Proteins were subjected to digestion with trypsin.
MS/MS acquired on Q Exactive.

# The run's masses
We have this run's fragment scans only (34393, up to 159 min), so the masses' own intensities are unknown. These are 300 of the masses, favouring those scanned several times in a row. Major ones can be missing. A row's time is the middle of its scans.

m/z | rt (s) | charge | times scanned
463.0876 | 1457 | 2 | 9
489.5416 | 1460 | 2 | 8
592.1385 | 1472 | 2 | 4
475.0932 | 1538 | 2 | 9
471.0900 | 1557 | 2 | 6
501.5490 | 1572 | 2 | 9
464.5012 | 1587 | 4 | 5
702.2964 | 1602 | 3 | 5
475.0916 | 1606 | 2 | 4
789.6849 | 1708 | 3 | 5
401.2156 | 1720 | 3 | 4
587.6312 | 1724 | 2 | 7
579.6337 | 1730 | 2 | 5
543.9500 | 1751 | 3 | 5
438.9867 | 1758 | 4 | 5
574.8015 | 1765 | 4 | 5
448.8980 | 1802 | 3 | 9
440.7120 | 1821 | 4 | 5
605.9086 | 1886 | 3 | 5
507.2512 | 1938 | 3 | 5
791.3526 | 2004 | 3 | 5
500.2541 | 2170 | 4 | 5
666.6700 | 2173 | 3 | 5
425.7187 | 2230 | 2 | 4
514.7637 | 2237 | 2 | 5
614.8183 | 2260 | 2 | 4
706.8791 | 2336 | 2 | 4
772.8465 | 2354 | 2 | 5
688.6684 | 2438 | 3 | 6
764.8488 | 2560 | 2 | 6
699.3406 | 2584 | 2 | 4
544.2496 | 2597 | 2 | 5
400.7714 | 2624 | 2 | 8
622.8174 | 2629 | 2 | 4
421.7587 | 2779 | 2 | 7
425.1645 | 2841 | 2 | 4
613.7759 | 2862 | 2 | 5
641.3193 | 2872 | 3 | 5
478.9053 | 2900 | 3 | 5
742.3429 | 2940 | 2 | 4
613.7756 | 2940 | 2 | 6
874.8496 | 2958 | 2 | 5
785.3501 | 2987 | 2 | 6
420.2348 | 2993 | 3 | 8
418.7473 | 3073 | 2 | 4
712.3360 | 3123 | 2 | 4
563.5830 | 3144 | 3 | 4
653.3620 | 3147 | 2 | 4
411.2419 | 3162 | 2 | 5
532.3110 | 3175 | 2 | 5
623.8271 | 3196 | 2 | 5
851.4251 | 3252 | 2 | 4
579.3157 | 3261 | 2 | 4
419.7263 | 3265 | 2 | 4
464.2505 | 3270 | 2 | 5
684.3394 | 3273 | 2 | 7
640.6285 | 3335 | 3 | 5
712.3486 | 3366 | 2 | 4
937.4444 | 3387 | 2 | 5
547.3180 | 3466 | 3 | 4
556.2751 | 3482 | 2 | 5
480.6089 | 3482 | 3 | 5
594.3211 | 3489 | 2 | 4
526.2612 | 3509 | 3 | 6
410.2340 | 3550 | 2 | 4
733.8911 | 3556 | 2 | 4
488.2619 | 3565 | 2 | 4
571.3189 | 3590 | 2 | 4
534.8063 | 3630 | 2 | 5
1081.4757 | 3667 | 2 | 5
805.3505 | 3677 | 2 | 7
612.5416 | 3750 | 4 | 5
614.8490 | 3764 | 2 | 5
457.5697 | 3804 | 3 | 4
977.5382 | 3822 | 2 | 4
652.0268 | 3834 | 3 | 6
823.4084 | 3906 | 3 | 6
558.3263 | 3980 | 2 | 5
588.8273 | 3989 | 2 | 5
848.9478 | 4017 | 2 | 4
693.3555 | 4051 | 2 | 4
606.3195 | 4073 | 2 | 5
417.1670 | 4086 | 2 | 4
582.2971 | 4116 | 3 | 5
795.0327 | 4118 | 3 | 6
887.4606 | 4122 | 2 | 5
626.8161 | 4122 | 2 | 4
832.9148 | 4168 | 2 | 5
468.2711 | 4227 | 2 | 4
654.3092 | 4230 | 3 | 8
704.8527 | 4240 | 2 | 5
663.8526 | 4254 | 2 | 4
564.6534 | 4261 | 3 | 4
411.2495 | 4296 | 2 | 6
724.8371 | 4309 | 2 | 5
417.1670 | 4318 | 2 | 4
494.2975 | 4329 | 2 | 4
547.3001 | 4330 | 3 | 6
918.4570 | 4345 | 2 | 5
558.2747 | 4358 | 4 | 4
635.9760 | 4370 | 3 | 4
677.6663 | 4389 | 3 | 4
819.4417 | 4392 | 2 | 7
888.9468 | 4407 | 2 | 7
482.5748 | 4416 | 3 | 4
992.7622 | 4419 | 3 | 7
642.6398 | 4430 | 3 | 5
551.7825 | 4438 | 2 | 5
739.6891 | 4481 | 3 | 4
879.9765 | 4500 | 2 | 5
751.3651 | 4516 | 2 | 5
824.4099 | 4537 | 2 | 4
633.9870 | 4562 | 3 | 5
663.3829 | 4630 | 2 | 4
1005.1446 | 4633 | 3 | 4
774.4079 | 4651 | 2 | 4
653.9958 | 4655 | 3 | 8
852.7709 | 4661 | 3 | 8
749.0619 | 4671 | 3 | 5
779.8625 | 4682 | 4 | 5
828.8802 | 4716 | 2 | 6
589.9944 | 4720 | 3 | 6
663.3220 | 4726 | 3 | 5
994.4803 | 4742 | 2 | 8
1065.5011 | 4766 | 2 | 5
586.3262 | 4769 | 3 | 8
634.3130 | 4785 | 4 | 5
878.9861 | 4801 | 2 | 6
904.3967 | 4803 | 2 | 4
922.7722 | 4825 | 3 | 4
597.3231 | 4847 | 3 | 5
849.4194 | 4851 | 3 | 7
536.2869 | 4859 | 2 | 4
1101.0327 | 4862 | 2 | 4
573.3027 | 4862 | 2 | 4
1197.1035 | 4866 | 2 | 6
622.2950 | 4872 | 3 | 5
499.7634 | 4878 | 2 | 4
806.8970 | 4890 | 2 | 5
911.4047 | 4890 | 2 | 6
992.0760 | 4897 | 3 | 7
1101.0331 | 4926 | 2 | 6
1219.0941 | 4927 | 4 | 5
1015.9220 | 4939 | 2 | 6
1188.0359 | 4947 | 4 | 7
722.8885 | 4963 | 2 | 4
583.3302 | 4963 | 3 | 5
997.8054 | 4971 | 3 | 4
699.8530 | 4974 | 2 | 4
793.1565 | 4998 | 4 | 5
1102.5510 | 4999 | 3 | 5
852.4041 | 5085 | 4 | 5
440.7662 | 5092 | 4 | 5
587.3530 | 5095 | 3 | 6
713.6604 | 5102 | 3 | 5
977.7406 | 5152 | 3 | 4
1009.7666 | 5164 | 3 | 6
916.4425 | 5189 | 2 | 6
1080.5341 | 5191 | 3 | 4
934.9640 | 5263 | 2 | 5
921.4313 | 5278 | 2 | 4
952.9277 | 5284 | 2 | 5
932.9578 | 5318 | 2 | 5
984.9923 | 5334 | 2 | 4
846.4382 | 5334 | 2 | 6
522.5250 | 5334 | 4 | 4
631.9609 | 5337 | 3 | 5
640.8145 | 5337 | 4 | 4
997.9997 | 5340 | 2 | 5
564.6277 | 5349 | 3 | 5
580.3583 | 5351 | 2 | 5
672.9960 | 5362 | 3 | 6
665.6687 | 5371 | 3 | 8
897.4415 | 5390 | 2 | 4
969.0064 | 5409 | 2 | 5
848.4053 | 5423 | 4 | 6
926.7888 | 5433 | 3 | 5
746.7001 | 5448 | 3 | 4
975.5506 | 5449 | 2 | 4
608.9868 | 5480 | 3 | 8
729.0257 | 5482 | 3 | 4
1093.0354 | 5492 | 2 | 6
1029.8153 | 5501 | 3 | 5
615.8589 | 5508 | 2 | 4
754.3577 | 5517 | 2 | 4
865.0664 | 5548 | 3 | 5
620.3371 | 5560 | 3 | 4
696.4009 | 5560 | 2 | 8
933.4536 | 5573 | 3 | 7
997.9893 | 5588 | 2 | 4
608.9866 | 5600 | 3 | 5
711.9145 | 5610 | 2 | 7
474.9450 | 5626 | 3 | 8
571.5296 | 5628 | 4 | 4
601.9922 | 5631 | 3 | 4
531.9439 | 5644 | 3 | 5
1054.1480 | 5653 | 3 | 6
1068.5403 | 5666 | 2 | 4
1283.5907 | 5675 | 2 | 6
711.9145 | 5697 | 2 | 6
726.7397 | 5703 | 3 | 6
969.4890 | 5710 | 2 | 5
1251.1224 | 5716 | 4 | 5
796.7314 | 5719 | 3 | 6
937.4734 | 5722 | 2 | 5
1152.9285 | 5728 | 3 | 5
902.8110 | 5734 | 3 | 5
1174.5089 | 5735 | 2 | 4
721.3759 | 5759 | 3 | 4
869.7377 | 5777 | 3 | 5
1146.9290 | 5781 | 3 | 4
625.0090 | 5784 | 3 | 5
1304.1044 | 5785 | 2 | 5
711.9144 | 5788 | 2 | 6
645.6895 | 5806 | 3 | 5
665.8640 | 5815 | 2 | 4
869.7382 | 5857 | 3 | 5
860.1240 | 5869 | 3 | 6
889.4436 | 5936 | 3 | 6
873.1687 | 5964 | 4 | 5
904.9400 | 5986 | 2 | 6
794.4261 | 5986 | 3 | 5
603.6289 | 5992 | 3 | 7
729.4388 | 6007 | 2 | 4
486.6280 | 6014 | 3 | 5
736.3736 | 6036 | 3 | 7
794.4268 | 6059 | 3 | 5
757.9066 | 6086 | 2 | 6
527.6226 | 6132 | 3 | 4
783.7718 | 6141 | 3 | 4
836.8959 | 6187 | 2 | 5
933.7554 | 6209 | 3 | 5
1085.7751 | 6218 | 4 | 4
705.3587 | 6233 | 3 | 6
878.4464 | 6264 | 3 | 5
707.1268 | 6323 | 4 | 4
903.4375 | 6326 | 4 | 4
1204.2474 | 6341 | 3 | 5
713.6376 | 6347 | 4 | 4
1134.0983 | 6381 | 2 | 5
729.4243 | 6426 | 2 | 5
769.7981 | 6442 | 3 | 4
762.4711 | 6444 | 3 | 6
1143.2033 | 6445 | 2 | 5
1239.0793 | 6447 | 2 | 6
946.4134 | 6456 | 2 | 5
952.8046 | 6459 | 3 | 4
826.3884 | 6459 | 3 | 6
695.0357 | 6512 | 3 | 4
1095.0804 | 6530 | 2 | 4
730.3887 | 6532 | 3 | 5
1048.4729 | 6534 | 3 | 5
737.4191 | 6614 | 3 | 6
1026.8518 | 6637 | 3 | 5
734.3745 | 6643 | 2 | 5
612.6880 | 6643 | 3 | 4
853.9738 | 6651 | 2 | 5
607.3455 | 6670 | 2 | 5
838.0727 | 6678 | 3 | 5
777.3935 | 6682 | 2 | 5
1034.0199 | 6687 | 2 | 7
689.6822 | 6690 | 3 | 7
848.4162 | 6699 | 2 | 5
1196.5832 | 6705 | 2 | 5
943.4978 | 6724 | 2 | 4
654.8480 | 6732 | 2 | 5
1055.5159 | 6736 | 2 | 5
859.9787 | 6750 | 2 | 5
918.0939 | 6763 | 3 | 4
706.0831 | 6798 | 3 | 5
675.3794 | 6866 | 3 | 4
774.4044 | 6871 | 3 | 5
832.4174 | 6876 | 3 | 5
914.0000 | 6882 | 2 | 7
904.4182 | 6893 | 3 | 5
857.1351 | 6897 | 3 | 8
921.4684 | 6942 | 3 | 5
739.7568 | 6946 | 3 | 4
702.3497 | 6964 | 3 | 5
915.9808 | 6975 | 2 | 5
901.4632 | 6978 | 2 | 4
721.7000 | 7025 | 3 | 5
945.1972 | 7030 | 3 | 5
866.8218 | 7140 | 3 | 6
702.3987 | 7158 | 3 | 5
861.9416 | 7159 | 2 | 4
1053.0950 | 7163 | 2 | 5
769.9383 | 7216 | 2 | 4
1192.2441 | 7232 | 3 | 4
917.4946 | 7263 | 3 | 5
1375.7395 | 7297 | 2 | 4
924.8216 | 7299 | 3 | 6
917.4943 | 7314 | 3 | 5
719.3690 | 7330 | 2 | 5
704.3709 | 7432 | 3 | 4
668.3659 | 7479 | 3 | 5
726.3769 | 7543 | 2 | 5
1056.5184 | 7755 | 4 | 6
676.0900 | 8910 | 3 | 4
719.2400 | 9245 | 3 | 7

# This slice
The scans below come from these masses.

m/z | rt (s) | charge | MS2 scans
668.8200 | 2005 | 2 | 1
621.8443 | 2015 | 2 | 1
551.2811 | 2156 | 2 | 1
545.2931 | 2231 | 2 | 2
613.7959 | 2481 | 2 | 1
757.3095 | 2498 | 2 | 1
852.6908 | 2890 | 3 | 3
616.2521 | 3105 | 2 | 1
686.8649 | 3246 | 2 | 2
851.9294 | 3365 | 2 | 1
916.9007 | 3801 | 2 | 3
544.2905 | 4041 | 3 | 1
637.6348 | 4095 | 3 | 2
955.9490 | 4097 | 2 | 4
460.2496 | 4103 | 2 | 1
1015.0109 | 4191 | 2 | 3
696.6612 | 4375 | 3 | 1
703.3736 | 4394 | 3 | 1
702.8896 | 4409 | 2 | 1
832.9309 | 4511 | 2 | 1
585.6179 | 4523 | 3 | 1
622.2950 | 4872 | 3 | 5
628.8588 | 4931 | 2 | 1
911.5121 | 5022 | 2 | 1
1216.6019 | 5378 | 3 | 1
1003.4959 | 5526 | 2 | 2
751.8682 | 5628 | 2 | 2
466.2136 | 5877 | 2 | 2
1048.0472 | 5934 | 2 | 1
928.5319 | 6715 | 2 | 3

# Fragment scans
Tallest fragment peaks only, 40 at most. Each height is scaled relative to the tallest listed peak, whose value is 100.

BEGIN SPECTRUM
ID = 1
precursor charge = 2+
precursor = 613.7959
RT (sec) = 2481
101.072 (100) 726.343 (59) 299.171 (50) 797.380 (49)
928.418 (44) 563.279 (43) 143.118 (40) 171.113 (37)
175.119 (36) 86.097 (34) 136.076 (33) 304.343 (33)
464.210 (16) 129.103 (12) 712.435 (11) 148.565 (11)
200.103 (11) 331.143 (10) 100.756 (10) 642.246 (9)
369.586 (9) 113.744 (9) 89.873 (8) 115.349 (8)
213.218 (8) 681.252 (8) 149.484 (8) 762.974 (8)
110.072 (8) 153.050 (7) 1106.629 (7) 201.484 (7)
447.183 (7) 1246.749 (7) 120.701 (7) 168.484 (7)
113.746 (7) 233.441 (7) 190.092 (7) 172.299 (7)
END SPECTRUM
Explained peaks:
175.119: y_1 +R
464.210: y_4 +SSD
563.279: y_5 +V
726.343: y_6 +Y
797.380: y_7 +A
928.418: y_8 +M
171.113: b_2 +VA
299.171: b_3 +Q
447.183: y_4-NH3
143.118: a_2
200.103: int. AQ
331.143: int. AQM
101.072: immonium Q
136.076: immonium Y
Possible sequences:
* VAQMAYVSSDR - almost certain

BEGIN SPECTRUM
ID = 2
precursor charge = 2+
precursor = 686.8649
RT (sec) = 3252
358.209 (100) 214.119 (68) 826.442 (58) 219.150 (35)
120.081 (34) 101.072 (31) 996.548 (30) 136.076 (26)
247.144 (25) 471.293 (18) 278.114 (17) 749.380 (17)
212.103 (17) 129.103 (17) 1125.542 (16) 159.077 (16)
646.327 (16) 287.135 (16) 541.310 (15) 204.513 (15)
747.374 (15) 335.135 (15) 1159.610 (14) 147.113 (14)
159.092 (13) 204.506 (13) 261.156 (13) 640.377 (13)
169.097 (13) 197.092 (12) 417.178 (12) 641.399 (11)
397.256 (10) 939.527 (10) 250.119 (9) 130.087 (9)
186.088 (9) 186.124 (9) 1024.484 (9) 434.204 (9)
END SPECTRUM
Explained peaks:
147.113: y_1 +K
397.256: y_3 +HL
541.310: y_5 +GS
640.377: y_6 +V
826.442: y_8 +GE
939.527: y_9 +I
996.548: y_10 +G
1159.610: y_11 +Y
214.119: b_2 +VN
434.204: b_4 +YG
129.103: y_1-H2O
130.087: y_1-NH3
197.092: b_2-NH3
417.178: b_4-NH3
186.124: a_2
335.135: int. NYG
136.076: immonium Y
Possible sequences:
* VNYGIGEVGSHLK - almost certain

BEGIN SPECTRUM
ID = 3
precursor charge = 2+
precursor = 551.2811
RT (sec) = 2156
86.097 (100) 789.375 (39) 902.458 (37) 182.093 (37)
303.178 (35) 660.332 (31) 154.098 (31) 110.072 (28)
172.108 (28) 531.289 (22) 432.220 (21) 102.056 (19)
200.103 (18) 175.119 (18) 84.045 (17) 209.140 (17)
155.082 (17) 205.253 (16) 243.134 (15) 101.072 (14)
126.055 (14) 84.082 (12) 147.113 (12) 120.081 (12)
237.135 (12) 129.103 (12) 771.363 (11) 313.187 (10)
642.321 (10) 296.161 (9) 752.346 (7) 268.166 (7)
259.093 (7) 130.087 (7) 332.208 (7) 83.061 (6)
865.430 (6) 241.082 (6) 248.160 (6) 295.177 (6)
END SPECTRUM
Explained peaks:
175.119: y_1 +R
303.178: y_2 +Q
432.220: y_3 +E
660.332: y_5 +VE
789.375: y_6 +E
313.187: b_3 +LAQ
642.321: y_5-H2O
771.363: y_6-H2O
295.177: b_3-H2O
296.161: b_3-NH3
84.045: immonium E-H2O
86.097: immonium L/I
101.072: immonium Q
102.056: immonium E
Possible sequences:
* LAQEVEEQR - more likely than not
* LAQEEVEQR - less likely
Two adjacent residues could be the other way round.

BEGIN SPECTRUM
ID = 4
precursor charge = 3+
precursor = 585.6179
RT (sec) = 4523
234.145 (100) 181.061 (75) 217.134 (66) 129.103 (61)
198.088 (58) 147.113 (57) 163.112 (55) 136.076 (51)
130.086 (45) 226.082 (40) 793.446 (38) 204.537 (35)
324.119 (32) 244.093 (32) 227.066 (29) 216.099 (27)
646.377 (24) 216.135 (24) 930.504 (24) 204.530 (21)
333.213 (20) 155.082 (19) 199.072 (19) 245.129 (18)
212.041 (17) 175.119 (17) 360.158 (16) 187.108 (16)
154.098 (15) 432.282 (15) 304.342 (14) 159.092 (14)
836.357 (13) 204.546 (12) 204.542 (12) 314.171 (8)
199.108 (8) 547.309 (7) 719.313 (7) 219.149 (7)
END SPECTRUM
Explained peaks:
147.113: y_1 +K
234.145: y_2 +S
333.213: y_3 +V
432.282: y_4 +V
547.309: y_5 +D
646.377: y_6 +V
793.446: y_7 +F
930.504: y_8 +H
244.093: b_2 +QD
129.103: y_1-H2O
130.086: y_1-NH3
216.135: y_2-H2O
226.082: b_2-H2O
227.066: b_2-NH3
324.119: b_3-NH3
216.099: a_2
187.108: int. VS
217.134: int. PF-CO
245.129: int. PF
314.171: int. VDV
360.158: int. DPF
719.313: int. PFSSYH
136.076: immonium Y
Possible sequences:
* QDPFSSYHFVDVVSK - almost certain

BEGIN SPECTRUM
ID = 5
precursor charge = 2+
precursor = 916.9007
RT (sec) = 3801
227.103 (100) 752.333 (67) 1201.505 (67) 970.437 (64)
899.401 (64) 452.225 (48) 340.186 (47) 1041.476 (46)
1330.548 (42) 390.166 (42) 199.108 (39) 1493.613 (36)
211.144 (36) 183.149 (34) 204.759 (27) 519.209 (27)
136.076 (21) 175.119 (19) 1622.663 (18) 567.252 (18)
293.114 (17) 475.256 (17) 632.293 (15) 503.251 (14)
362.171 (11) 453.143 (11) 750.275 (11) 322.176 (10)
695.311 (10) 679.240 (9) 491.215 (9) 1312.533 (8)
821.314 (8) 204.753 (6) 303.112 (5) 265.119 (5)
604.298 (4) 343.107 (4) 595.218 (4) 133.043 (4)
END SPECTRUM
Explained peaks:
175.119: y_1 +R
452.225: y_3 +NY
567.252: y_4 +D
695.311: y_5 +Q
752.333: y_6 +G
899.401: y_7 +F
970.437: y_8 +A
1041.476: y_9 +A
1201.505: y_10 +C[Carbamidomethyl]
1330.548: y_11 +E
1493.613: y_12 +Y
1622.663: y_13 +E
211.144: b_2 +LP
340.186: b_3 +E
503.251: b_4 +Y
632.293: b_5 +E
1312.533: y_11-H2O
322.176: b_3-H2O
183.149: a_2
475.256: a_4
604.298: a_5
199.108: int. PE-CO
227.103: int. PE
265.119: int. EY-CO
293.114: int. EY
303.112: int. C[Carbamidomethyl]AA
390.166: int. PEY
453.143: int. YEC[Carbamidomethyl]
519.209: int. PEYE
679.240: int. PEYEC[Carbamidomethyl]
750.275: int. PEYEC[Carbamidomethyl]A
133.043: immonium C(cam)
136.076: immonium Y
Possible sequences:
* LPEYEC[Carbamidomethyl]AAFGQDNYR - almost certain

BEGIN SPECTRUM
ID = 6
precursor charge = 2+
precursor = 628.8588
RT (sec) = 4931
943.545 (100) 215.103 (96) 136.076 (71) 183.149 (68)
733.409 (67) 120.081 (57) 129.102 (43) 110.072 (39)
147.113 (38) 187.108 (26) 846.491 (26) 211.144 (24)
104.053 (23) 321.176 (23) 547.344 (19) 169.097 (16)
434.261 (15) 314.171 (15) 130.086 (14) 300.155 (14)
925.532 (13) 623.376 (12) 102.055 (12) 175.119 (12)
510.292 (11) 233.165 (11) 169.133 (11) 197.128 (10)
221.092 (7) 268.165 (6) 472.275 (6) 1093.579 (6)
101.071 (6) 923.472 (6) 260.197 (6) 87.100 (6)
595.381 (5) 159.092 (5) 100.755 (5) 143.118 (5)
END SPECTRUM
Explained peaks:
147.113: y_1 +K
321.176: y_3 +SS
434.261: y_4 +L
547.344: y_5 +L
733.409: y_7 +GE
846.491: y_8 +L
943.545: y_9 +P
472.275: y_9^2
215.103: b_2 +VD
314.171: b_3 +V
129.102: y_1-H2O
130.086: y_1-NH3
925.532: y_9-H2O
187.108: a_2
169.133: int. VP-CO
183.149: int. PL-CO
197.128: int. VP
211.144: int. PL
268.165: int. PLG
300.155: int. LGE
510.292: int. PLGEL
623.376: int. PLGELL
102.055: immonium E
Possible sequences:
* VDVPLGELLSSK - almost certain

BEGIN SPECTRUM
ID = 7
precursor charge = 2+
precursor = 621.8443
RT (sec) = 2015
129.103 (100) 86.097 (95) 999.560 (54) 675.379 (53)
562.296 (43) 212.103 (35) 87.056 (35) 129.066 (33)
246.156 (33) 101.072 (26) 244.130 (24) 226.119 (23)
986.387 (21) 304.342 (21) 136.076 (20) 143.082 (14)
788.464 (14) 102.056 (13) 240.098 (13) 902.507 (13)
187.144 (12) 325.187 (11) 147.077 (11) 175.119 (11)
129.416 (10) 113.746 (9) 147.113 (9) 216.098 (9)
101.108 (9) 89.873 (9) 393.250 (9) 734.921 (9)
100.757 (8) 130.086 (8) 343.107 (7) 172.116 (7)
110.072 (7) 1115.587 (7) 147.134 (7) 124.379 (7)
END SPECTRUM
Explained peaks:
175.119: y_1 +R
246.156: y_2 +A
562.296: y_5 +TNT
675.379: y_6 +I
788.464: y_7 +I
902.507: y_8 +N
999.560: y_9 +P
244.130: b_2 +KD
226.119: b_2-H2O
101.108: a_1
212.103: int. PN
216.098: int. TN
325.187: int. PNI
86.097: immonium L/I
87.056: immonium N
Possible sequences:
* KDPNIITNTAR - almost certain

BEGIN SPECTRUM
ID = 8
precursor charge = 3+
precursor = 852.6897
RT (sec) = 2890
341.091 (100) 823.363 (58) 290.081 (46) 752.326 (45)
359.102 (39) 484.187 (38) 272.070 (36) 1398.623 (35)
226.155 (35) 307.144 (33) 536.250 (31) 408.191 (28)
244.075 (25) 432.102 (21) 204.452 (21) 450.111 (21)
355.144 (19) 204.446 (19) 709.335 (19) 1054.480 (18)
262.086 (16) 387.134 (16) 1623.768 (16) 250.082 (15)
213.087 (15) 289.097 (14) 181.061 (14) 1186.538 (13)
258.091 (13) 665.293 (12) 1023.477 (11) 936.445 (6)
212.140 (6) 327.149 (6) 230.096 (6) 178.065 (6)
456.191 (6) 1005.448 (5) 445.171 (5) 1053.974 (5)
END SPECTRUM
Explained peaks:
307.144: y_2 +C[Carbamidomethyl]K
408.191: y_3 +T
536.250: y_5 +GA
665.293: y_6 +E
752.326: y_7 +S
823.363: y_8 +A
936.445: y_9 +I
1023.477: y_10 +S
1186.538: y_11 +Y
1398.623: y_13 +PD
1623.768: y_15 +PK
1005.448: y_18^2 +PC[Carbamidomethyl]E
1053.974: y_19^2 +P
290.081: b_2 +EC[Carbamidomethyl]
450.111: b_3 +C[Carbamidomethyl]
272.070: b_2-H2O
432.102: b_3-H2O
262.086: a_2
213.087: int. PD
226.155: int. PK
230.096: int. C[Carbamidomethyl]P-CO
258.091: int. C[Carbamidomethyl]P
355.144: int. C[Carbamidomethyl]PP
387.134: int. PC[Carbamidomethyl]E
484.187: int. PPC[Carbamidomethyl]E
709.335: int. PPC[Carbamidomethyl]EPK
Possible sequences:
* EC[Carbamidomethyl]C[Carbamidomethyl]PPC[Carbamidomethyl]EPKPDYSIASEGATC[Carbamidomethyl]K - almost certain

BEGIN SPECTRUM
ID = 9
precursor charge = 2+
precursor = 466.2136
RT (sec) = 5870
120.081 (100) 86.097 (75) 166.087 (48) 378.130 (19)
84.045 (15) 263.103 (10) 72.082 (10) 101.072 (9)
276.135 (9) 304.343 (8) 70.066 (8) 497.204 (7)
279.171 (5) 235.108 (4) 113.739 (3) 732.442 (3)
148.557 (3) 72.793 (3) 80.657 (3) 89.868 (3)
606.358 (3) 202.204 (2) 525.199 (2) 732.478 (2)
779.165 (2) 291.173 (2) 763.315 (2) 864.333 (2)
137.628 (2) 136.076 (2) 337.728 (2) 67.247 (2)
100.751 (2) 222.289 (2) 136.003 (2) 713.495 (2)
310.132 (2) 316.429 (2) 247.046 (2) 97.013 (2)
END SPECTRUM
Explained peaks:
166.087: y_1 +F
279.171: y_2 +L
263.103: b_2 +FD
378.130: b_3 +D
525.199: b_4 +F
235.108: a_2
497.204: a_4
276.135: int. FQ
84.045: immonium Q-NH3
86.097: immonium L/I
101.072: immonium Q
120.081: immonium F
Possible sequences:
* FDDFQLF - highly likely

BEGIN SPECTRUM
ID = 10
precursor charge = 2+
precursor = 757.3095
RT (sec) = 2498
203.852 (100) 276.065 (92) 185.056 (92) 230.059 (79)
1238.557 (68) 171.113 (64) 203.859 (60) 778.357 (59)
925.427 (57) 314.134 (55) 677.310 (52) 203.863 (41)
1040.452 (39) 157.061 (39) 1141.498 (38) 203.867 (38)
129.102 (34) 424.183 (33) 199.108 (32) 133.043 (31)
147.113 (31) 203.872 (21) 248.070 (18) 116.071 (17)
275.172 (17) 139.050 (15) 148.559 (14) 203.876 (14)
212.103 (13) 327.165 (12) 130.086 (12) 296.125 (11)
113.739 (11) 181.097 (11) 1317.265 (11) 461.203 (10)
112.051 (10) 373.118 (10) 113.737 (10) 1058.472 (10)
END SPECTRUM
Explained peaks:
147.113: y_1 +K
275.172: y_2 +Q
677.310: y_6
778.357: y_7 +T
925.427: y_8 +F
1040.452: y_9 +D
1141.498: y_10 +T
1238.557: y_11 +P
276.065: b_2 +C[Carbamidomethyl]D
373.118: b_3 +P
129.102: y_1-H2O
130.086: y_1-NH3
133.043: a_1
248.070: a_2
296.125: int. DPT-H2O
314.134: int. DPT
461.203: int. PTDF
Possible sequences:
* C[Carbamidomethyl]DPTDFTGTDEQK - almost certain

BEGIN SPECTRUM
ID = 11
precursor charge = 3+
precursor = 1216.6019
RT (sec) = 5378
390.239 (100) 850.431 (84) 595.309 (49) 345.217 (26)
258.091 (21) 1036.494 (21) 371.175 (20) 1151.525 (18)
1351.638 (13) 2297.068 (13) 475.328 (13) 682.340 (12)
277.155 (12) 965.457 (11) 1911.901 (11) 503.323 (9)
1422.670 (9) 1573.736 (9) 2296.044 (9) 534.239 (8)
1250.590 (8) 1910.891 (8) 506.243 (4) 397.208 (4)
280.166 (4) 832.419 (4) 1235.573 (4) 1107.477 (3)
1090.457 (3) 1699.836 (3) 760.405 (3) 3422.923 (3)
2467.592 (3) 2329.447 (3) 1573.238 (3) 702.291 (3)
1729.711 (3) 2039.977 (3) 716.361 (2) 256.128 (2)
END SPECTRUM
Explained peaks:
397.208: y_3 +YSK
595.309: y_5 +PT
682.340: y_6 +S
850.431: y_8 +PA
965.457: y_9 +D
1036.494: y_10 +A
1151.525: y_11 +D
1250.590: y_12 +V
1351.638: y_13 +T
1422.670: y_14 +A
1910.891: y_18
1573.238: y_29^2
390.239: b_3 +LLY
503.323: b_4 +L
760.405: b_6 +PC[Carbamidomethyl]
832.419: y_8-H2O
475.328: a_4
256.128: int. PAS
258.091: int. PC[Carbamidomethyl]
277.155: int. LY
371.175: int. LPC[Carbamidomethyl]
534.239: int. YLPC[Carbamidomethyl]
1573.736: y_29^2 13C
1911.901: y_18 13C
Possible sequences:
* LLYLPC[Carbamidomethyl]IYANTGTEKPDYLATVDADPASPTYSK - highly likely

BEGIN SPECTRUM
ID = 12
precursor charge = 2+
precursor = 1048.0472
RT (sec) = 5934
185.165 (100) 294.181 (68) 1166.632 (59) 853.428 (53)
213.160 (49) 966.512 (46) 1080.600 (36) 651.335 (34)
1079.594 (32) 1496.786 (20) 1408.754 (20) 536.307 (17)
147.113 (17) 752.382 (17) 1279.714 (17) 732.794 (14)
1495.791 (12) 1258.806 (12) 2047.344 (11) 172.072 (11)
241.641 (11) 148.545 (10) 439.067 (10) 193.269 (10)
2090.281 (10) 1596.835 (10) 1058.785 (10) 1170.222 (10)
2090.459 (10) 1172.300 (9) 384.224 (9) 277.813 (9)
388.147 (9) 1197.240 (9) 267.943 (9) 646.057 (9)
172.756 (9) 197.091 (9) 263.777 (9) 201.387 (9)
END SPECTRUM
Explained peaks:
147.113: y_1 +K
294.181: y_2 +F
536.307: y_4 +LE
651.335: y_5 +D
752.382: y_6 +T
853.428: y_7 +T
966.512: y_8 +I
1079.594: y_9 +L
1166.632: y_10 +S
1279.714: y_11 +L
1408.754: y_12 +E
1495.791: y_13 +S
1596.835: y_14 +T
213.160: b_2 +VL
384.224: b_4 +GN
185.165: a_2
172.072: int. GN
388.147: int. GNDT
1080.600: y_9 13C
1496.786: y_13 13C
Possible sequences:
* VLGNDTSELSLITTDLEFK - almost certain

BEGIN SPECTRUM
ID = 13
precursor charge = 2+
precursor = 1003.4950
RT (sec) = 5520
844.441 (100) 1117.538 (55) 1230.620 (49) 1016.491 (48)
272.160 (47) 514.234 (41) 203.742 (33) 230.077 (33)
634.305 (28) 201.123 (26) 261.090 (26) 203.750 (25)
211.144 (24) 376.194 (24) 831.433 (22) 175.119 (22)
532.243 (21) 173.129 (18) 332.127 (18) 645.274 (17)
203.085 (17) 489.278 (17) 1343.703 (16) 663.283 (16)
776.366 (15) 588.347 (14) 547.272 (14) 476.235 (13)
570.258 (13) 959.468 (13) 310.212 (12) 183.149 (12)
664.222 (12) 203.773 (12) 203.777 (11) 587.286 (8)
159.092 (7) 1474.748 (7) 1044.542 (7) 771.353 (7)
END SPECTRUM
Explained peaks:
476.235: y_4
547.272: y_5 +A
634.305: y_6 +S
844.441: y_8 +PI
959.468: y_9 +D
1016.491: y_10 +G
1117.538: y_11 +T
1230.620: y_12 +L
1343.703: y_13 +I
1474.748: y_14 +M
201.123: b_2 +SL
272.160: b_3 +A
532.243: b_5 +ME
663.283: b_6 +M
776.366: b_7 +I
514.234: b_5-H2O
645.274: b_6-H2O
173.129: a_2
183.149: int. PI-CO
203.085: int. AM
211.144: int. PI
261.090: int. ME
332.127: int. AME
Possible sequences:
* SLAMEMILTGDPISAEEAK - almost certain

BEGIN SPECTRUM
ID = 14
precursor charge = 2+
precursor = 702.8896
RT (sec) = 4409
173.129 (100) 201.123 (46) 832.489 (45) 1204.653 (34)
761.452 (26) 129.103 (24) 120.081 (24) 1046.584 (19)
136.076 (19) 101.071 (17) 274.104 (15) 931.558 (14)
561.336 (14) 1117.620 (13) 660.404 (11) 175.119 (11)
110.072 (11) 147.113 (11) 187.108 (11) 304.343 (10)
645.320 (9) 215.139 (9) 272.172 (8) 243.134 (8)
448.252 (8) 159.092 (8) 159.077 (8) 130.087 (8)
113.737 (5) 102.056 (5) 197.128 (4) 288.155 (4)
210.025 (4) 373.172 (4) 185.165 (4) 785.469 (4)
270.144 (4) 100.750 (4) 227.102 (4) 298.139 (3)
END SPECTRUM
Explained peaks:
175.119: y_1 +R
448.252: y_4 +SVS
561.336: y_5 +L
660.404: y_6 +V
761.452: y_7 +T
832.489: y_8 +A
931.558: y_9 +V
1046.584: y_10 +D
1117.620: y_11 +A
1204.653: y_12 +S
201.123: b_2 +TV
288.155: b_3 +S
270.144: b_3-H2O
173.129: a_2
159.077: int. SA
187.108: int. VS
274.104: int. SAD
373.172: int. VSAD
Possible sequences:
* TVSADVATVLSVSR - almost certain

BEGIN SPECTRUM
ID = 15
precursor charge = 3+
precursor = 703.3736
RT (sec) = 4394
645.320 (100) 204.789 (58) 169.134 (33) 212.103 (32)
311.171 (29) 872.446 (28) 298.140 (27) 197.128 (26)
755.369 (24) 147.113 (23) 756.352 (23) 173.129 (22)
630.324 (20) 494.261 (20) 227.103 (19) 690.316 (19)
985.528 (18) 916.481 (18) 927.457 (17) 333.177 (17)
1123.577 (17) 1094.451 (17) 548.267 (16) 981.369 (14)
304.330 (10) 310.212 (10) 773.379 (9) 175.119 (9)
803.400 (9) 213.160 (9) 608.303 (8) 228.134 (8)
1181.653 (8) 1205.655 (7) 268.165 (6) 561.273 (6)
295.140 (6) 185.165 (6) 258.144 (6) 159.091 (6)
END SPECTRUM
Explained peaks:
147.113: y_1 +K
333.177: y_3 +GE
548.267: y_5 +SQ
645.320: y_6 +P
773.379: y_7 +Q
872.446: y_8 +V
985.528: y_9 +I
1181.653: y_11 +PV
630.324: b_6
927.457: b_9 +PEA
1123.577: b_11 +PV
258.144: y_2-H2O
755.369: y_7-H2O
756.352: y_7-NH3
169.134: int. VP-CO
185.165: int. VI-CO
197.128: int. VP
212.103: int. PN
213.160: int. VI
227.103: int. PE
228.134: int. VQ
268.165: int. APV
298.140: int. PEA
310.212: int. PVI
311.171: int. PNV
494.261: int. PEAPV
608.303: int. PNVPEA
Possible sequences:
* ATFPNVPEAPVIVQPSQGEK - highly likely

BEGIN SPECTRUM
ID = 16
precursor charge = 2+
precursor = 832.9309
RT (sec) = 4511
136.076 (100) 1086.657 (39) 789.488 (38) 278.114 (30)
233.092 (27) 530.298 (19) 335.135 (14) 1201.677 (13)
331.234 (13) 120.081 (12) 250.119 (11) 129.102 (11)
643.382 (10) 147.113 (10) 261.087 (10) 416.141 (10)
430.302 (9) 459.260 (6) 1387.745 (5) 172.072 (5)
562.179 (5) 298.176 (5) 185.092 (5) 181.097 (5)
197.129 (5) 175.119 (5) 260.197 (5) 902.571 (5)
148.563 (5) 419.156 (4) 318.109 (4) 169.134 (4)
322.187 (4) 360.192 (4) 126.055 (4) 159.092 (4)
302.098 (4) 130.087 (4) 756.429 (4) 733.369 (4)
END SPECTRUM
Explained peaks:
147.113: y_1 +K
260.197: y_2 +I
331.234: y_3 +A
430.302: y_4 +V
789.488: y_7 +PVY
902.571: y_8 +L
1086.657: y_10 +PS
1201.677: y_11 +D
1387.745: y_13 +GE
278.114: b_2 +YN
335.135: b_3 +G
129.102: y_1-H2O
130.087: y_1-NH3
261.087: b_2-NH3
318.109: b_3-NH3
562.179: b_5-NH3
250.119: a_2
169.134: int. PV-CO
172.072: int. NG
185.092: int. PS
197.129: int. PV
298.176: int. PSL
302.098: int. GED
360.192: int. PVY
416.141: int. NGED
459.260: int. PVYV
530.298: int. PVYVA
643.382: int. PVYVAI
136.076: immonium Y
Possible sequences:
* YNGEDPSLPVYVAIK - almost certain

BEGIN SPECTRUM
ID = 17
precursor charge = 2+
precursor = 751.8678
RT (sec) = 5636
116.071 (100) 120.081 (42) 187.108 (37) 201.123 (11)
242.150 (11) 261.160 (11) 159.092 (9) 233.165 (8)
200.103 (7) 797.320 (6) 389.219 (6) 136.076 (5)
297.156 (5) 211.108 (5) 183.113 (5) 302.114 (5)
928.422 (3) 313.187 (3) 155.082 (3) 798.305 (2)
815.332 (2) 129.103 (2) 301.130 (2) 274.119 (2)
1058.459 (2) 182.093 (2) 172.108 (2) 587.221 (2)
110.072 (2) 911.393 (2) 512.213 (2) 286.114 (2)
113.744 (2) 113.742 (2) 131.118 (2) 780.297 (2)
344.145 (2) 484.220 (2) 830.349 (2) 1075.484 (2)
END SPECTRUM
Explained peaks:
116.071: y_1 +P
187.108: y_2 +A
344.145: b_3 +EVD
815.332: b_7
928.422: b_8 +I
1075.484: b_9 +F
297.156: y_3-H2O
211.108: b_2-H2O
512.213: b_4-H2O
797.320: b_7-H2O
798.305: b_7-NH3
911.393: b_8-NH3
1058.459: b_9-NH3
201.123: a_2
172.108: int. QA-CO
200.103: int. QA
233.165: int. IF-CO
242.150: int. LQ
261.160: int. IF
274.119: int. DW-CO
286.114: int. NNG
301.130: int. WN
302.114: int. DW
313.187: int. LQA
389.219: int. FLQ
120.081: immonium F
159.092: immonium W
Possible sequences:
* EVDWNNGIFLQAP - almost certain

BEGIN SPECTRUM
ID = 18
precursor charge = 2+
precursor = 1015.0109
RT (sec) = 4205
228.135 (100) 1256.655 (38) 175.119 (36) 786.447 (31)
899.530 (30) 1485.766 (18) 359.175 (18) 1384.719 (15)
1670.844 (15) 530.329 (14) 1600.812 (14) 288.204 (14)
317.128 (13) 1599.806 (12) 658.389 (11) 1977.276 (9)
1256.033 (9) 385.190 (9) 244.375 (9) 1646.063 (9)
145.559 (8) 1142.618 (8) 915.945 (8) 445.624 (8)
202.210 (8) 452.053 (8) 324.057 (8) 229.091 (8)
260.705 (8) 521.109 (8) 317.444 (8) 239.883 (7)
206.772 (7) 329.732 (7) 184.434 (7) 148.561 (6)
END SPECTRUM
Explained peaks:
175.119: y_1 +R
288.204: y_2 +L
530.329: y_4 +EL
658.389: y_5 +Q
786.447: y_6 +Q
899.530: y_7 +L
1142.618: y_9 +EN
1256.655: y_10 +N
1384.719: y_11 +Q
1485.766: y_12 +T
1599.806: y_13 +N
1670.844: y_14 +A
228.135: b_2 +LN
359.175: b_3 +M
317.128: int. NMA
1600.812: y_13 13C
Possible sequences:
* LNMANTQNENLQQELLR - almost certain

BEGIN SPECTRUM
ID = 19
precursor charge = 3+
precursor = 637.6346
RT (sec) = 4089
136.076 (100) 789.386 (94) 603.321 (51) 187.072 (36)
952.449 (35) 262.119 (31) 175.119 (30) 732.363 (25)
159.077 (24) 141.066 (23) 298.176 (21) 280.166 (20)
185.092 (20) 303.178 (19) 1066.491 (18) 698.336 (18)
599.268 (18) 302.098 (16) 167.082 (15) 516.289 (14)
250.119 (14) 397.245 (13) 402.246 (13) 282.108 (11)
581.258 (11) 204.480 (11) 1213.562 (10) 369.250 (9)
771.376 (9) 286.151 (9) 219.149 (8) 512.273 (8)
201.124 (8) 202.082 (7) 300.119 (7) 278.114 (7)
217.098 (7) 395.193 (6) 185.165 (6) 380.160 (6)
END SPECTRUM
Explained peaks:
175.119: y_1 +R
303.178: y_2 +Q
402.246: y_3 +V
516.289: y_4 +N
603.321: y_5 +S
732.363: y_6 +E
789.386: y_7 +G
395.193: y_7^2
952.449: y_8 +Y
1066.491: y_9 +N
1213.562: y_10 +F
187.072: b_2 +AD
302.098: b_3 +D
599.268: b_6 +PSL
698.336: b_7 +V
286.151: y_2-NH3
771.376: y_7-H2O
581.258: b_6-H2O
159.077: a_2
167.082: int. PS-H2O
185.092: int. PS
201.124: int. SL
202.082: int. SN
250.119: int. NY-CO
262.119: int. FN
278.114: int. NY
280.166: int. PSL-H2O
282.108: int. DPS-H2O
298.176: int. PSL
300.119: int. DPS
397.245: int. PSLV
136.076: immonium Y
Possible sequences:
* ADDPSLVFNYGESNVQR - almost certain

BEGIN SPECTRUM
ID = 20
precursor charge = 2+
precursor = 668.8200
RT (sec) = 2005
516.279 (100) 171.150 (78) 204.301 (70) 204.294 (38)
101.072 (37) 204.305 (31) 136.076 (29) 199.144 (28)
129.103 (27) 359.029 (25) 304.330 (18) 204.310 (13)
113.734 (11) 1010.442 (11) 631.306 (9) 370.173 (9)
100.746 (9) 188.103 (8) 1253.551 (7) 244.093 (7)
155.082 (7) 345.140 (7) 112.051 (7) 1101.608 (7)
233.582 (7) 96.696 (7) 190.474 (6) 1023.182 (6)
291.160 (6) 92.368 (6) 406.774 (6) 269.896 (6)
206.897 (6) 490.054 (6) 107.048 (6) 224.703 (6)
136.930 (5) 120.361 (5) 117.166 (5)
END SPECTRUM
Explained peaks:
516.279: y_5
631.306: y_6 +D
1010.442: y_9 +DTY
199.144: b_2 +VV
129.103: y_1-H2O
171.150: a_2
345.140: int. QDT
370.173: int. PGNT
101.072: immonium Q
136.076: immonium Y
Possible sequences:
* VVQDTYDPGNTK - more likely than not

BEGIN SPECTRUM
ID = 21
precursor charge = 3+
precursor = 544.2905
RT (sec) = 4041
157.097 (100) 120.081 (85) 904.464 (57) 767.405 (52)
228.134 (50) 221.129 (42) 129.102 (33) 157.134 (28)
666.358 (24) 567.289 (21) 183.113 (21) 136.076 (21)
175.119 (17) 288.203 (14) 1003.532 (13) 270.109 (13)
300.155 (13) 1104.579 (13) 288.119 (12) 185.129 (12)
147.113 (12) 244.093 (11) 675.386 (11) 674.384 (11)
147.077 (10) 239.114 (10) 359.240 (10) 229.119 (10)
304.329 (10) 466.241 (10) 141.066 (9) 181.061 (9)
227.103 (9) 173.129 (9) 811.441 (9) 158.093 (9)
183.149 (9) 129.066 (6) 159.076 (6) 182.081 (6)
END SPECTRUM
Explained peaks:
182.081: y_1 +Y
466.241: y_4 +AGR
567.289: y_5 +T
666.358: y_6 +V
767.405: y_7 +T
904.464: y_8 +H
1003.532: y_9 +V
1104.579: y_10 +T
157.097: b_2 +VG
228.134: b_3 +A
129.102: a_2
129.066: int. GA
157.134: int. AL-CO
185.129: int. AL
229.119: int. LD
239.114: int. HT
270.109: int. DAT-H2O
288.119: int. DAT
300.155: int. ALD
136.076: immonium Y
Possible sequences:
* VGALDATVHTVTAGRY - almost certain

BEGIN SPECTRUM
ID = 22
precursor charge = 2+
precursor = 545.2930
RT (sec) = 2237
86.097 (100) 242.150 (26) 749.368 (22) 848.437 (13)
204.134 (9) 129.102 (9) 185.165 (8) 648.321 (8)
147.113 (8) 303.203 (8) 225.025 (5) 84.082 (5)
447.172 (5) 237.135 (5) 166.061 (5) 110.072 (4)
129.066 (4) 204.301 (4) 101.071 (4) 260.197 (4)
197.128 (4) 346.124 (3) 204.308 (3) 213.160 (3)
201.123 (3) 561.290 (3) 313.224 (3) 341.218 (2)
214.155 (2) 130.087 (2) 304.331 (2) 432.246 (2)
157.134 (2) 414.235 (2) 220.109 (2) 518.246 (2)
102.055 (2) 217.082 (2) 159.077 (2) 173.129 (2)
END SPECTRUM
Explained peaks:
147.113: y_1 +K
204.134: y_2 +G
303.203: y_3 +V
432.246: y_4 +E
561.290: y_5 +E
648.321: y_6 +S
749.368: y_7 +T
848.437: y_8 +V
129.066: b_2 +GA
242.150: b_3 +I
341.218: b_4 +V
129.102: y_1-H2O
130.087: y_1-NH3
414.235: y_4-H2O
101.071: a_2
214.155: a_3
313.224: a_4
173.129: int. VT-CO
185.165: int. IV-CO
201.123: int. VT
213.160: int. IV
217.082: int. SE
346.124: int. SEE
447.172: int. TSEE
84.082: immonium K-NH3
86.097: immonium L/I
102.055: immonium E
Possible sequences:
* GAIVTSEEVGK - almost certain

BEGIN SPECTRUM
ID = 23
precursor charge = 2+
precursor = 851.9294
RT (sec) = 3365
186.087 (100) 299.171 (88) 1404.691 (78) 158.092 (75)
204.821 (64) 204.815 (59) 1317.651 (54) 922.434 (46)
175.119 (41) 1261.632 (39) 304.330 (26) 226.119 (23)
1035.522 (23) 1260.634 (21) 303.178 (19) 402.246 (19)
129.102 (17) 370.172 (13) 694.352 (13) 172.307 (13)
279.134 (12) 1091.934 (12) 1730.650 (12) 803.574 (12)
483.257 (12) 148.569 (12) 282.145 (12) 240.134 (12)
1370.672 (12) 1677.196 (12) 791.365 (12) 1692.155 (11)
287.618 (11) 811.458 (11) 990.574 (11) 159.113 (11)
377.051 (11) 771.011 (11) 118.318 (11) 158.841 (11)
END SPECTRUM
Explained peaks:
175.119: y_1 +R
303.178: y_2 +Q
402.246: y_3 +V
694.352: y_5 +YE
922.434: y_7 +NN
1035.522: y_8 +L
1260.634: y_10 +PQ
1317.651: y_11 +G
1404.691: y_12 +S
186.087: b_2 +NA
299.171: b_3 +L
791.365: y_6-NH3
282.145: b_3-NH3
158.092: a_2
226.119: int. PQ
370.172: int. SGPQ
Possible sequences:
* NALSGPQLNNYEVQR - almost certain

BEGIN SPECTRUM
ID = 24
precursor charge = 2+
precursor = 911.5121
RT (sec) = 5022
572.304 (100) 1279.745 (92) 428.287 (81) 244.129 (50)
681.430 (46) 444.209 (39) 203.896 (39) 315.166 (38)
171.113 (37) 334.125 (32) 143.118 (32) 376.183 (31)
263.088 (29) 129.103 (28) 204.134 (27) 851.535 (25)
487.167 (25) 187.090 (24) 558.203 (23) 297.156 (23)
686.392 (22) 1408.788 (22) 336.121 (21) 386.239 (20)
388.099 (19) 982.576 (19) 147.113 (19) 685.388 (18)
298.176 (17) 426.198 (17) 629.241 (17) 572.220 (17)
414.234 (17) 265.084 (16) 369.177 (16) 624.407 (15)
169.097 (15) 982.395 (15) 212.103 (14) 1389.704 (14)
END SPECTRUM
Explained peaks:
147.113: y_1 +K
428.287: y_4 +PAI
624.407: y_6 +PV
681.430: y_7 +G
851.535: y_9 +GI
982.576: y_10 +M
1279.745: y_13 +PSI
1408.788: y_14 +E
171.113: b_2 +AV
315.166: b_4 +SG
414.234: b_5 +V
129.103: y_1-H2O
297.156: b_4-H2O
143.118: a_2
386.239: a_5
244.129: int. VSG
298.176: int. PSI
Possible sequences:
* AVSGVEPSIMGIGPVPAIK - almost certain

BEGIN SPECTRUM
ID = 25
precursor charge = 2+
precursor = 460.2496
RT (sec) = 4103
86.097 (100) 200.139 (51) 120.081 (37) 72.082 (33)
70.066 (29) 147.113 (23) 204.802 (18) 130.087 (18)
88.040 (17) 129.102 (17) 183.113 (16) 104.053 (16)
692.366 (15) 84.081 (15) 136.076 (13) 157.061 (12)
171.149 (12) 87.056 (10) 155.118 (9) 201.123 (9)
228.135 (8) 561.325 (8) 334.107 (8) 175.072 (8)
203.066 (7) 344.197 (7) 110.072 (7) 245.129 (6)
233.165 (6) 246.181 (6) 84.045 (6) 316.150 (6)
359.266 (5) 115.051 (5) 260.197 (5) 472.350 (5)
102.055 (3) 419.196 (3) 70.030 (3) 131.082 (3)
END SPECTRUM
Explained peaks:
147.113: y_1 +K
246.181: y_2 +V
359.266: y_3 +L
561.325: y_5 +SD
692.366: y_6 +M
228.135: b_2 +NL
129.102: y_1-H2O
130.087: y_1-NH3
87.056: a_1
200.139: a_2
175.072: int. SD-CO
203.066: int. SD
316.150: int. SDL
334.107: int. MSD
72.082: immonium V
84.081: immonium K-NH3
86.097: immonium L/I
88.040: immonium D
104.053: immonium M
Possible sequences:
* NLMSDLVK - highly likely

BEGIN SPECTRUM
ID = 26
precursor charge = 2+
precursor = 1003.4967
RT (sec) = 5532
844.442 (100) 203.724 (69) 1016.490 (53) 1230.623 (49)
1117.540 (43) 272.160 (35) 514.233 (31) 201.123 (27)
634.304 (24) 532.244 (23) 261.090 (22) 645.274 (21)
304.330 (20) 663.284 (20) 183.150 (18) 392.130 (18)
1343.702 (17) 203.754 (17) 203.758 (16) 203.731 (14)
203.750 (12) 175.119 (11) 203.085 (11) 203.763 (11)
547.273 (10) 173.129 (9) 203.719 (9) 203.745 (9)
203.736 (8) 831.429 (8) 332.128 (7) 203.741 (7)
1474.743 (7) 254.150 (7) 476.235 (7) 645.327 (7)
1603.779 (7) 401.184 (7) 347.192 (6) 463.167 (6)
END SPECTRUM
The same precursor as scan 13 and at about the same time. The peaks in common include scan 13's y_5, y_6, y_8, y_10, y_11, y_12, y_13 and y_14.
Explained peaks:
347.192: y_3 +EAK
476.235: y_4 +E
547.273: y_5 +A
634.304: y_6 +S
844.442: y_8 +PI
1016.490: y_10 +GD
1117.540: y_11 +T
1230.623: y_12 +L
1343.702: y_13 +I
1474.743: y_14 +M
1603.779: y_15 +E
201.123: b_2 +SL
272.160: b_3 +A
532.244: b_5 +ME
663.284: b_6 +M
254.150: b_3-H2O
514.233: b_5-H2O
645.274: b_6-H2O
173.129: a_2
203.085: int. AM
261.090: int. ME
332.128: int. AME
392.130: int. MEM
463.167: int. AMEM
Possible sequences:
* SLAMEMILTGDPISAEEAK - almost certain

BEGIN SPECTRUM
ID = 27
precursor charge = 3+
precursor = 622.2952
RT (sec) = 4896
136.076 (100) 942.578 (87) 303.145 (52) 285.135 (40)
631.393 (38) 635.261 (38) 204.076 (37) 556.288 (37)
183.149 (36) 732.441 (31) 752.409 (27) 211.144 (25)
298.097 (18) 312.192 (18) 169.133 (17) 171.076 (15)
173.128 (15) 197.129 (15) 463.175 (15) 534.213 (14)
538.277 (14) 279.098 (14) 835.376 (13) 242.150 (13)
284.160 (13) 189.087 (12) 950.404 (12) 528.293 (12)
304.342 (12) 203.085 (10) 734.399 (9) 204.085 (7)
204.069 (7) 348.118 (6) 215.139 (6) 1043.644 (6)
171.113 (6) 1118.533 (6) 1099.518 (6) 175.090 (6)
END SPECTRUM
Explained peaks:
303.145: y_2 +HF
463.175: y_3 +C[Carbamidomethyl]
534.213: y_4 +A
635.261: y_5 +T
835.376: y_7 +SI
950.404: y_8 +D
285.135: b_2 +FH
556.288: b_5 +TGL
752.409: b_7 +PV
538.277: b_5-H2O
734.399: b_7-H2O
1099.518: b_10-H2O
528.293: a_5
169.133: int. PV-CO
171.113: int. GL
183.149: int. LP-CO
197.129: int. PV
211.144: int. LP
215.139: int. IT
279.098: int. YD
298.097: int. C[Carbamidomethyl]H
136.076: immonium Y
Possible sequences:
* FHTGLPVYDSITAC[Carbamidomethyl]HF - almost certain

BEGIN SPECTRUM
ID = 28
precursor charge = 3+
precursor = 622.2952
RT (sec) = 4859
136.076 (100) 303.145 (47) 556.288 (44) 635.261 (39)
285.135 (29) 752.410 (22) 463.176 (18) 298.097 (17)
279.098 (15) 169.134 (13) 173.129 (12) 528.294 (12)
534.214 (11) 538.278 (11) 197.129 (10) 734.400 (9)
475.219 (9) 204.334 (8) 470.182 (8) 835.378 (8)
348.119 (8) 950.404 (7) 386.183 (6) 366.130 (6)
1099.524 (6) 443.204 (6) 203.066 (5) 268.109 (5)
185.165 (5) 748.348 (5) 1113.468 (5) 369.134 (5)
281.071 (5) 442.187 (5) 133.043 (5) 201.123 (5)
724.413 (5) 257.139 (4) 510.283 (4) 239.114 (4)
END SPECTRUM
Same precursor as scan 27. The peaks in common include scan 27's b_5, b_7, y_2, y_3, y_4, y_5, y_7 and y_8.
Explained peaks:
303.145: y_2 +HF
463.176: y_3 +C[Carbamidomethyl]
534.214: y_4 +A
635.261: y_5 +T
748.348: y_6 +I
835.378: y_7 +S
950.404: y_8 +D
1113.468: y_9 +Y
285.135: b_2 +FH
386.183: b_3 +T
443.204: b_4 +G
556.288: b_5 +L
752.410: b_7 +PV
538.278: b_5-H2O
734.400: b_7-H2O
1099.524: b_10-H2O
257.139: a_2
528.294: a_5
724.413: a_7
169.134: int. PV-CO
173.129: int. SI-CO
197.129: int. PV
201.123: int. SI
203.066: int. DS
239.114: int. HT
279.098: int. YD
298.097: int. C[Carbamidomethyl]H
348.119: int. YDS-H2O
366.130: int. YDS
369.134: int. AC[Carbamidomethyl]H
470.182: int. TAC[Carbamidomethyl]H
475.219: int. PVYD
133.043: immonium C(cam)
136.076: immonium Y
Possible sequences:
* FHTGLPVYDSITAC[Carbamidomethyl]HF - almost certain

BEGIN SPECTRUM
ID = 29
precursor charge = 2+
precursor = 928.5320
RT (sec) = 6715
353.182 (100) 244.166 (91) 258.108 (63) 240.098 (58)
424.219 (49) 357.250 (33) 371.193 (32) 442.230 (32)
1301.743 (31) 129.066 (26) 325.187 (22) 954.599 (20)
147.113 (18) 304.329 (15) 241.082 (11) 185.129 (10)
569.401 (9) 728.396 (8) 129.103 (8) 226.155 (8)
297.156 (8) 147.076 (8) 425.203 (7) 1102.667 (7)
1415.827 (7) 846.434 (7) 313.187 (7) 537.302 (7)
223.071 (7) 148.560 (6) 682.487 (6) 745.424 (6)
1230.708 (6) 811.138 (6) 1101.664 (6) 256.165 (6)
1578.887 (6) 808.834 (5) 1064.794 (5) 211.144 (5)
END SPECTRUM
Explained peaks:
147.113: y_1 +K
244.166: y_2 +P
357.250: y_3 +I
569.401: y_5 +LV
682.487: y_6 +L
954.599: y_9 +ANS
1101.664: y_10 +F
1230.708: y_11 +E
1301.743: y_12 +A
258.108: b_2 +EQ
371.193: b_3 +L
442.230: b_4 +A
129.103: y_1-H2O
226.155: y_2-H2O
240.098: b_2-H2O
241.082: b_2-NH3
353.182: b_3-H2O
424.219: b_4-H2O
425.203: b_4-NH3
537.302: b_5-H2O
185.129: int. LA
211.144: int. IP
256.165: int. AIA
313.187: int. QLA
1102.667: y_10 13C
Possible sequences:
* EQLAIAEFANSLLVIPK - almost certain

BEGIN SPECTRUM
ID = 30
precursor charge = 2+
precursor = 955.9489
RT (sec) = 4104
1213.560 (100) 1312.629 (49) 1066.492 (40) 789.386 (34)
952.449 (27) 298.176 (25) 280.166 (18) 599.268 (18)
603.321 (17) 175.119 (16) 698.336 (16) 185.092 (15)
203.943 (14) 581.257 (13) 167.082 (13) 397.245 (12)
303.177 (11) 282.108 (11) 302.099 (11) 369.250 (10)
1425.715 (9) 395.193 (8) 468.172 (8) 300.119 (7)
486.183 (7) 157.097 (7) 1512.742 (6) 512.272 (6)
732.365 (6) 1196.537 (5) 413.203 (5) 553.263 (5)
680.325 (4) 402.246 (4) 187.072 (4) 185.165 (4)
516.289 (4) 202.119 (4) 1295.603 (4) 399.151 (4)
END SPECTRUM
The same neutral mass as scan 19, at another charge and at about the same time. Recurring here: scan 19's y_3, y_4, y_5, y_6, y_7, y_8, y_9 and y_10.
Explained peaks:
175.119: y_1 +R
303.177: y_2 +Q
402.246: y_3 +V
516.289: y_4 +N
603.321: y_5 +S
732.365: y_6 +E
789.386: y_7 +G
952.449: y_8 +Y
1066.492: y_9 +N
1213.560: y_10 +F
1312.629: y_11 +V
1425.715: y_12 +L
1512.742: y_13 +S
187.072: b_2 +AD
302.099: b_3 +D
399.151: b_4 +P
486.183: b_5 +S
599.268: b_6 +L
698.336: b_7 +V
1196.537: y_10-NH3
1295.603: y_11-NH3
468.172: b_5-H2O
581.257: b_6-H2O
680.325: b_7-H2O
157.097: int. PS-CO
167.082: int. PS-H2O
185.092: int. PS
280.166: int. PSL-H2O
282.108: int. DPS-H2O
298.176: int. PSL
300.119: int. DPS
397.245: int. PSLV
413.203: int. DPSL
Possible sequences:
* ADDPSLVFNYGESNVQR - almost certain

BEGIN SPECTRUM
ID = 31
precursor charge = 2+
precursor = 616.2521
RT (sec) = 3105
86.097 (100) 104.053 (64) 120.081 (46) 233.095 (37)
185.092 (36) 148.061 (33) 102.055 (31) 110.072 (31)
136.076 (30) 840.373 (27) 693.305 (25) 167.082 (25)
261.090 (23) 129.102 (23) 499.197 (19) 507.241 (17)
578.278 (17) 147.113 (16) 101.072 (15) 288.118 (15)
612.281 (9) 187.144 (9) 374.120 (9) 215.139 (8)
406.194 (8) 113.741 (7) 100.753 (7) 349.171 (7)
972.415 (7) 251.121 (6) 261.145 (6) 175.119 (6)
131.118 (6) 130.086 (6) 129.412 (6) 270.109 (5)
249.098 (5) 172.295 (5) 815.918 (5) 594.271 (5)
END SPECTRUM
Explained peaks:
147.113: y_1 +K
349.171: y_3 +SD
406.194: y_4 +G
507.241: y_5 +T
578.278: y_6 +A
693.305: y_7 +D
840.373: y_8 +F
261.090: b_2 +EM
129.102: y_1-H2O
130.086: y_1-NH3
374.120: b_3-H2O
102.055: a_1
233.095: a_2
270.109: int. DAT-H2O
288.118: int. DAT
104.053: immonium M
120.081: immonium F
Possible sequences:
* EMMFDATGSDK - almost certain

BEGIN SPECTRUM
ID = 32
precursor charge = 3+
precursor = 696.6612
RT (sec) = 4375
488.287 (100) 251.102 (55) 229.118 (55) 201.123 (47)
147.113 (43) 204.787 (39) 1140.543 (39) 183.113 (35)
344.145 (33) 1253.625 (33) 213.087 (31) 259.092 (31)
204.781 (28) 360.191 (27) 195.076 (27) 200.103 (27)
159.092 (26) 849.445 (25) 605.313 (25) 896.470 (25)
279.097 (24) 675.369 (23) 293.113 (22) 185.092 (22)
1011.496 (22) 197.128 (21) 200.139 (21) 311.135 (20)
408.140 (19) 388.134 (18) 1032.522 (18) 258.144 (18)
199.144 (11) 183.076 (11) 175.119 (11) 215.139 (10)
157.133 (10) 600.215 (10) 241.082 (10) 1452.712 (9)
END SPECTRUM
Explained peaks:
147.113: y_1 +K
605.313: y_5
896.470: y_7 +YK
1011.496: y_8 +D
1140.543: y_9 +E
1253.625: y_10 +L
1452.712: y_12 +AQ
229.118: b_2 +ID
344.145: b_3 +D
258.144: y_2-H2O
201.123: a_2
408.140: int. DYE
Possible sequences:
* IDDYEAQLEDYKSELEK - almost certain

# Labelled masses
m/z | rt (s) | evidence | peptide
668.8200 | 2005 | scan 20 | VVQDTYDPGNTK (uncertain)
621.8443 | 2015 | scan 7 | KDPNIITNTAR
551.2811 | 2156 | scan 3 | LAQEVEEQR (uncertain)
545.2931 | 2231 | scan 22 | GAIVTSEEVGK
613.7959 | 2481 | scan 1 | VAQMAYVSSDR
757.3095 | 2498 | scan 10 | C[Carbamidomethyl]DPTDFTGTDEQK
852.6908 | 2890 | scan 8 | EC[Carbamidomethyl]C[Carbamidomethyl]PPC[Carbamidomethyl]EPKPDYSIASEGATC[Carbamidomethyl]K
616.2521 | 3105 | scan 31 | EMMFDATGSDK
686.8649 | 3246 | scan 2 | VNYGIGEVGSHLK
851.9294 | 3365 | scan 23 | NALSGPQLNNYEVQR
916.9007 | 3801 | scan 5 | LPEYEC[Carbamidomethyl]AAFGQDNYR
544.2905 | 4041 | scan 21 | VGALDATVHTVTAGRY
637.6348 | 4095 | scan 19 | ADDPSLVFNYGESNVQR
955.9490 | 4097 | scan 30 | ADDPSLVFNYGESNVQR
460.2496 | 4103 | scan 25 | NLMSDLVK
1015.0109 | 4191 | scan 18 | LNMANTQNENLQQELLR
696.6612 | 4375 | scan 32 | IDDYEAQLEDYKSELEK
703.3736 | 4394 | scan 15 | ATFPNVPEAPVIVQPSQGEK
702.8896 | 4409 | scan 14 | TVSADVATVLSVSR
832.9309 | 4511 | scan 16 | YNGEDPSLPVYVAIK
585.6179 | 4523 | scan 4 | QDPFSSYHFVDVVSK
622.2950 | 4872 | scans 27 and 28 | FHTGLPVYDSITAC[Carbamidomethyl]HF
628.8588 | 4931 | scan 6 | VDVPLGELLSSK
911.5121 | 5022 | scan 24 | AVSGVEPSIMGIGPVPAIK
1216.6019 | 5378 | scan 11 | LLYLPC[Carbamidomethyl]IYANTGTEKPDYLATVDADPASPTYSK
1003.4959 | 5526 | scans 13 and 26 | SLAMEMILTGDPISAEEAK
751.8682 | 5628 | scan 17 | EVDWNNGIFLQAP
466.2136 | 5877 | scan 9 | FDDFQLF
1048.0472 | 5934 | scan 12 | VLGNDTSELSLITTDLEFK
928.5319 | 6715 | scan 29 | EQLAIAEFANSLLVIPK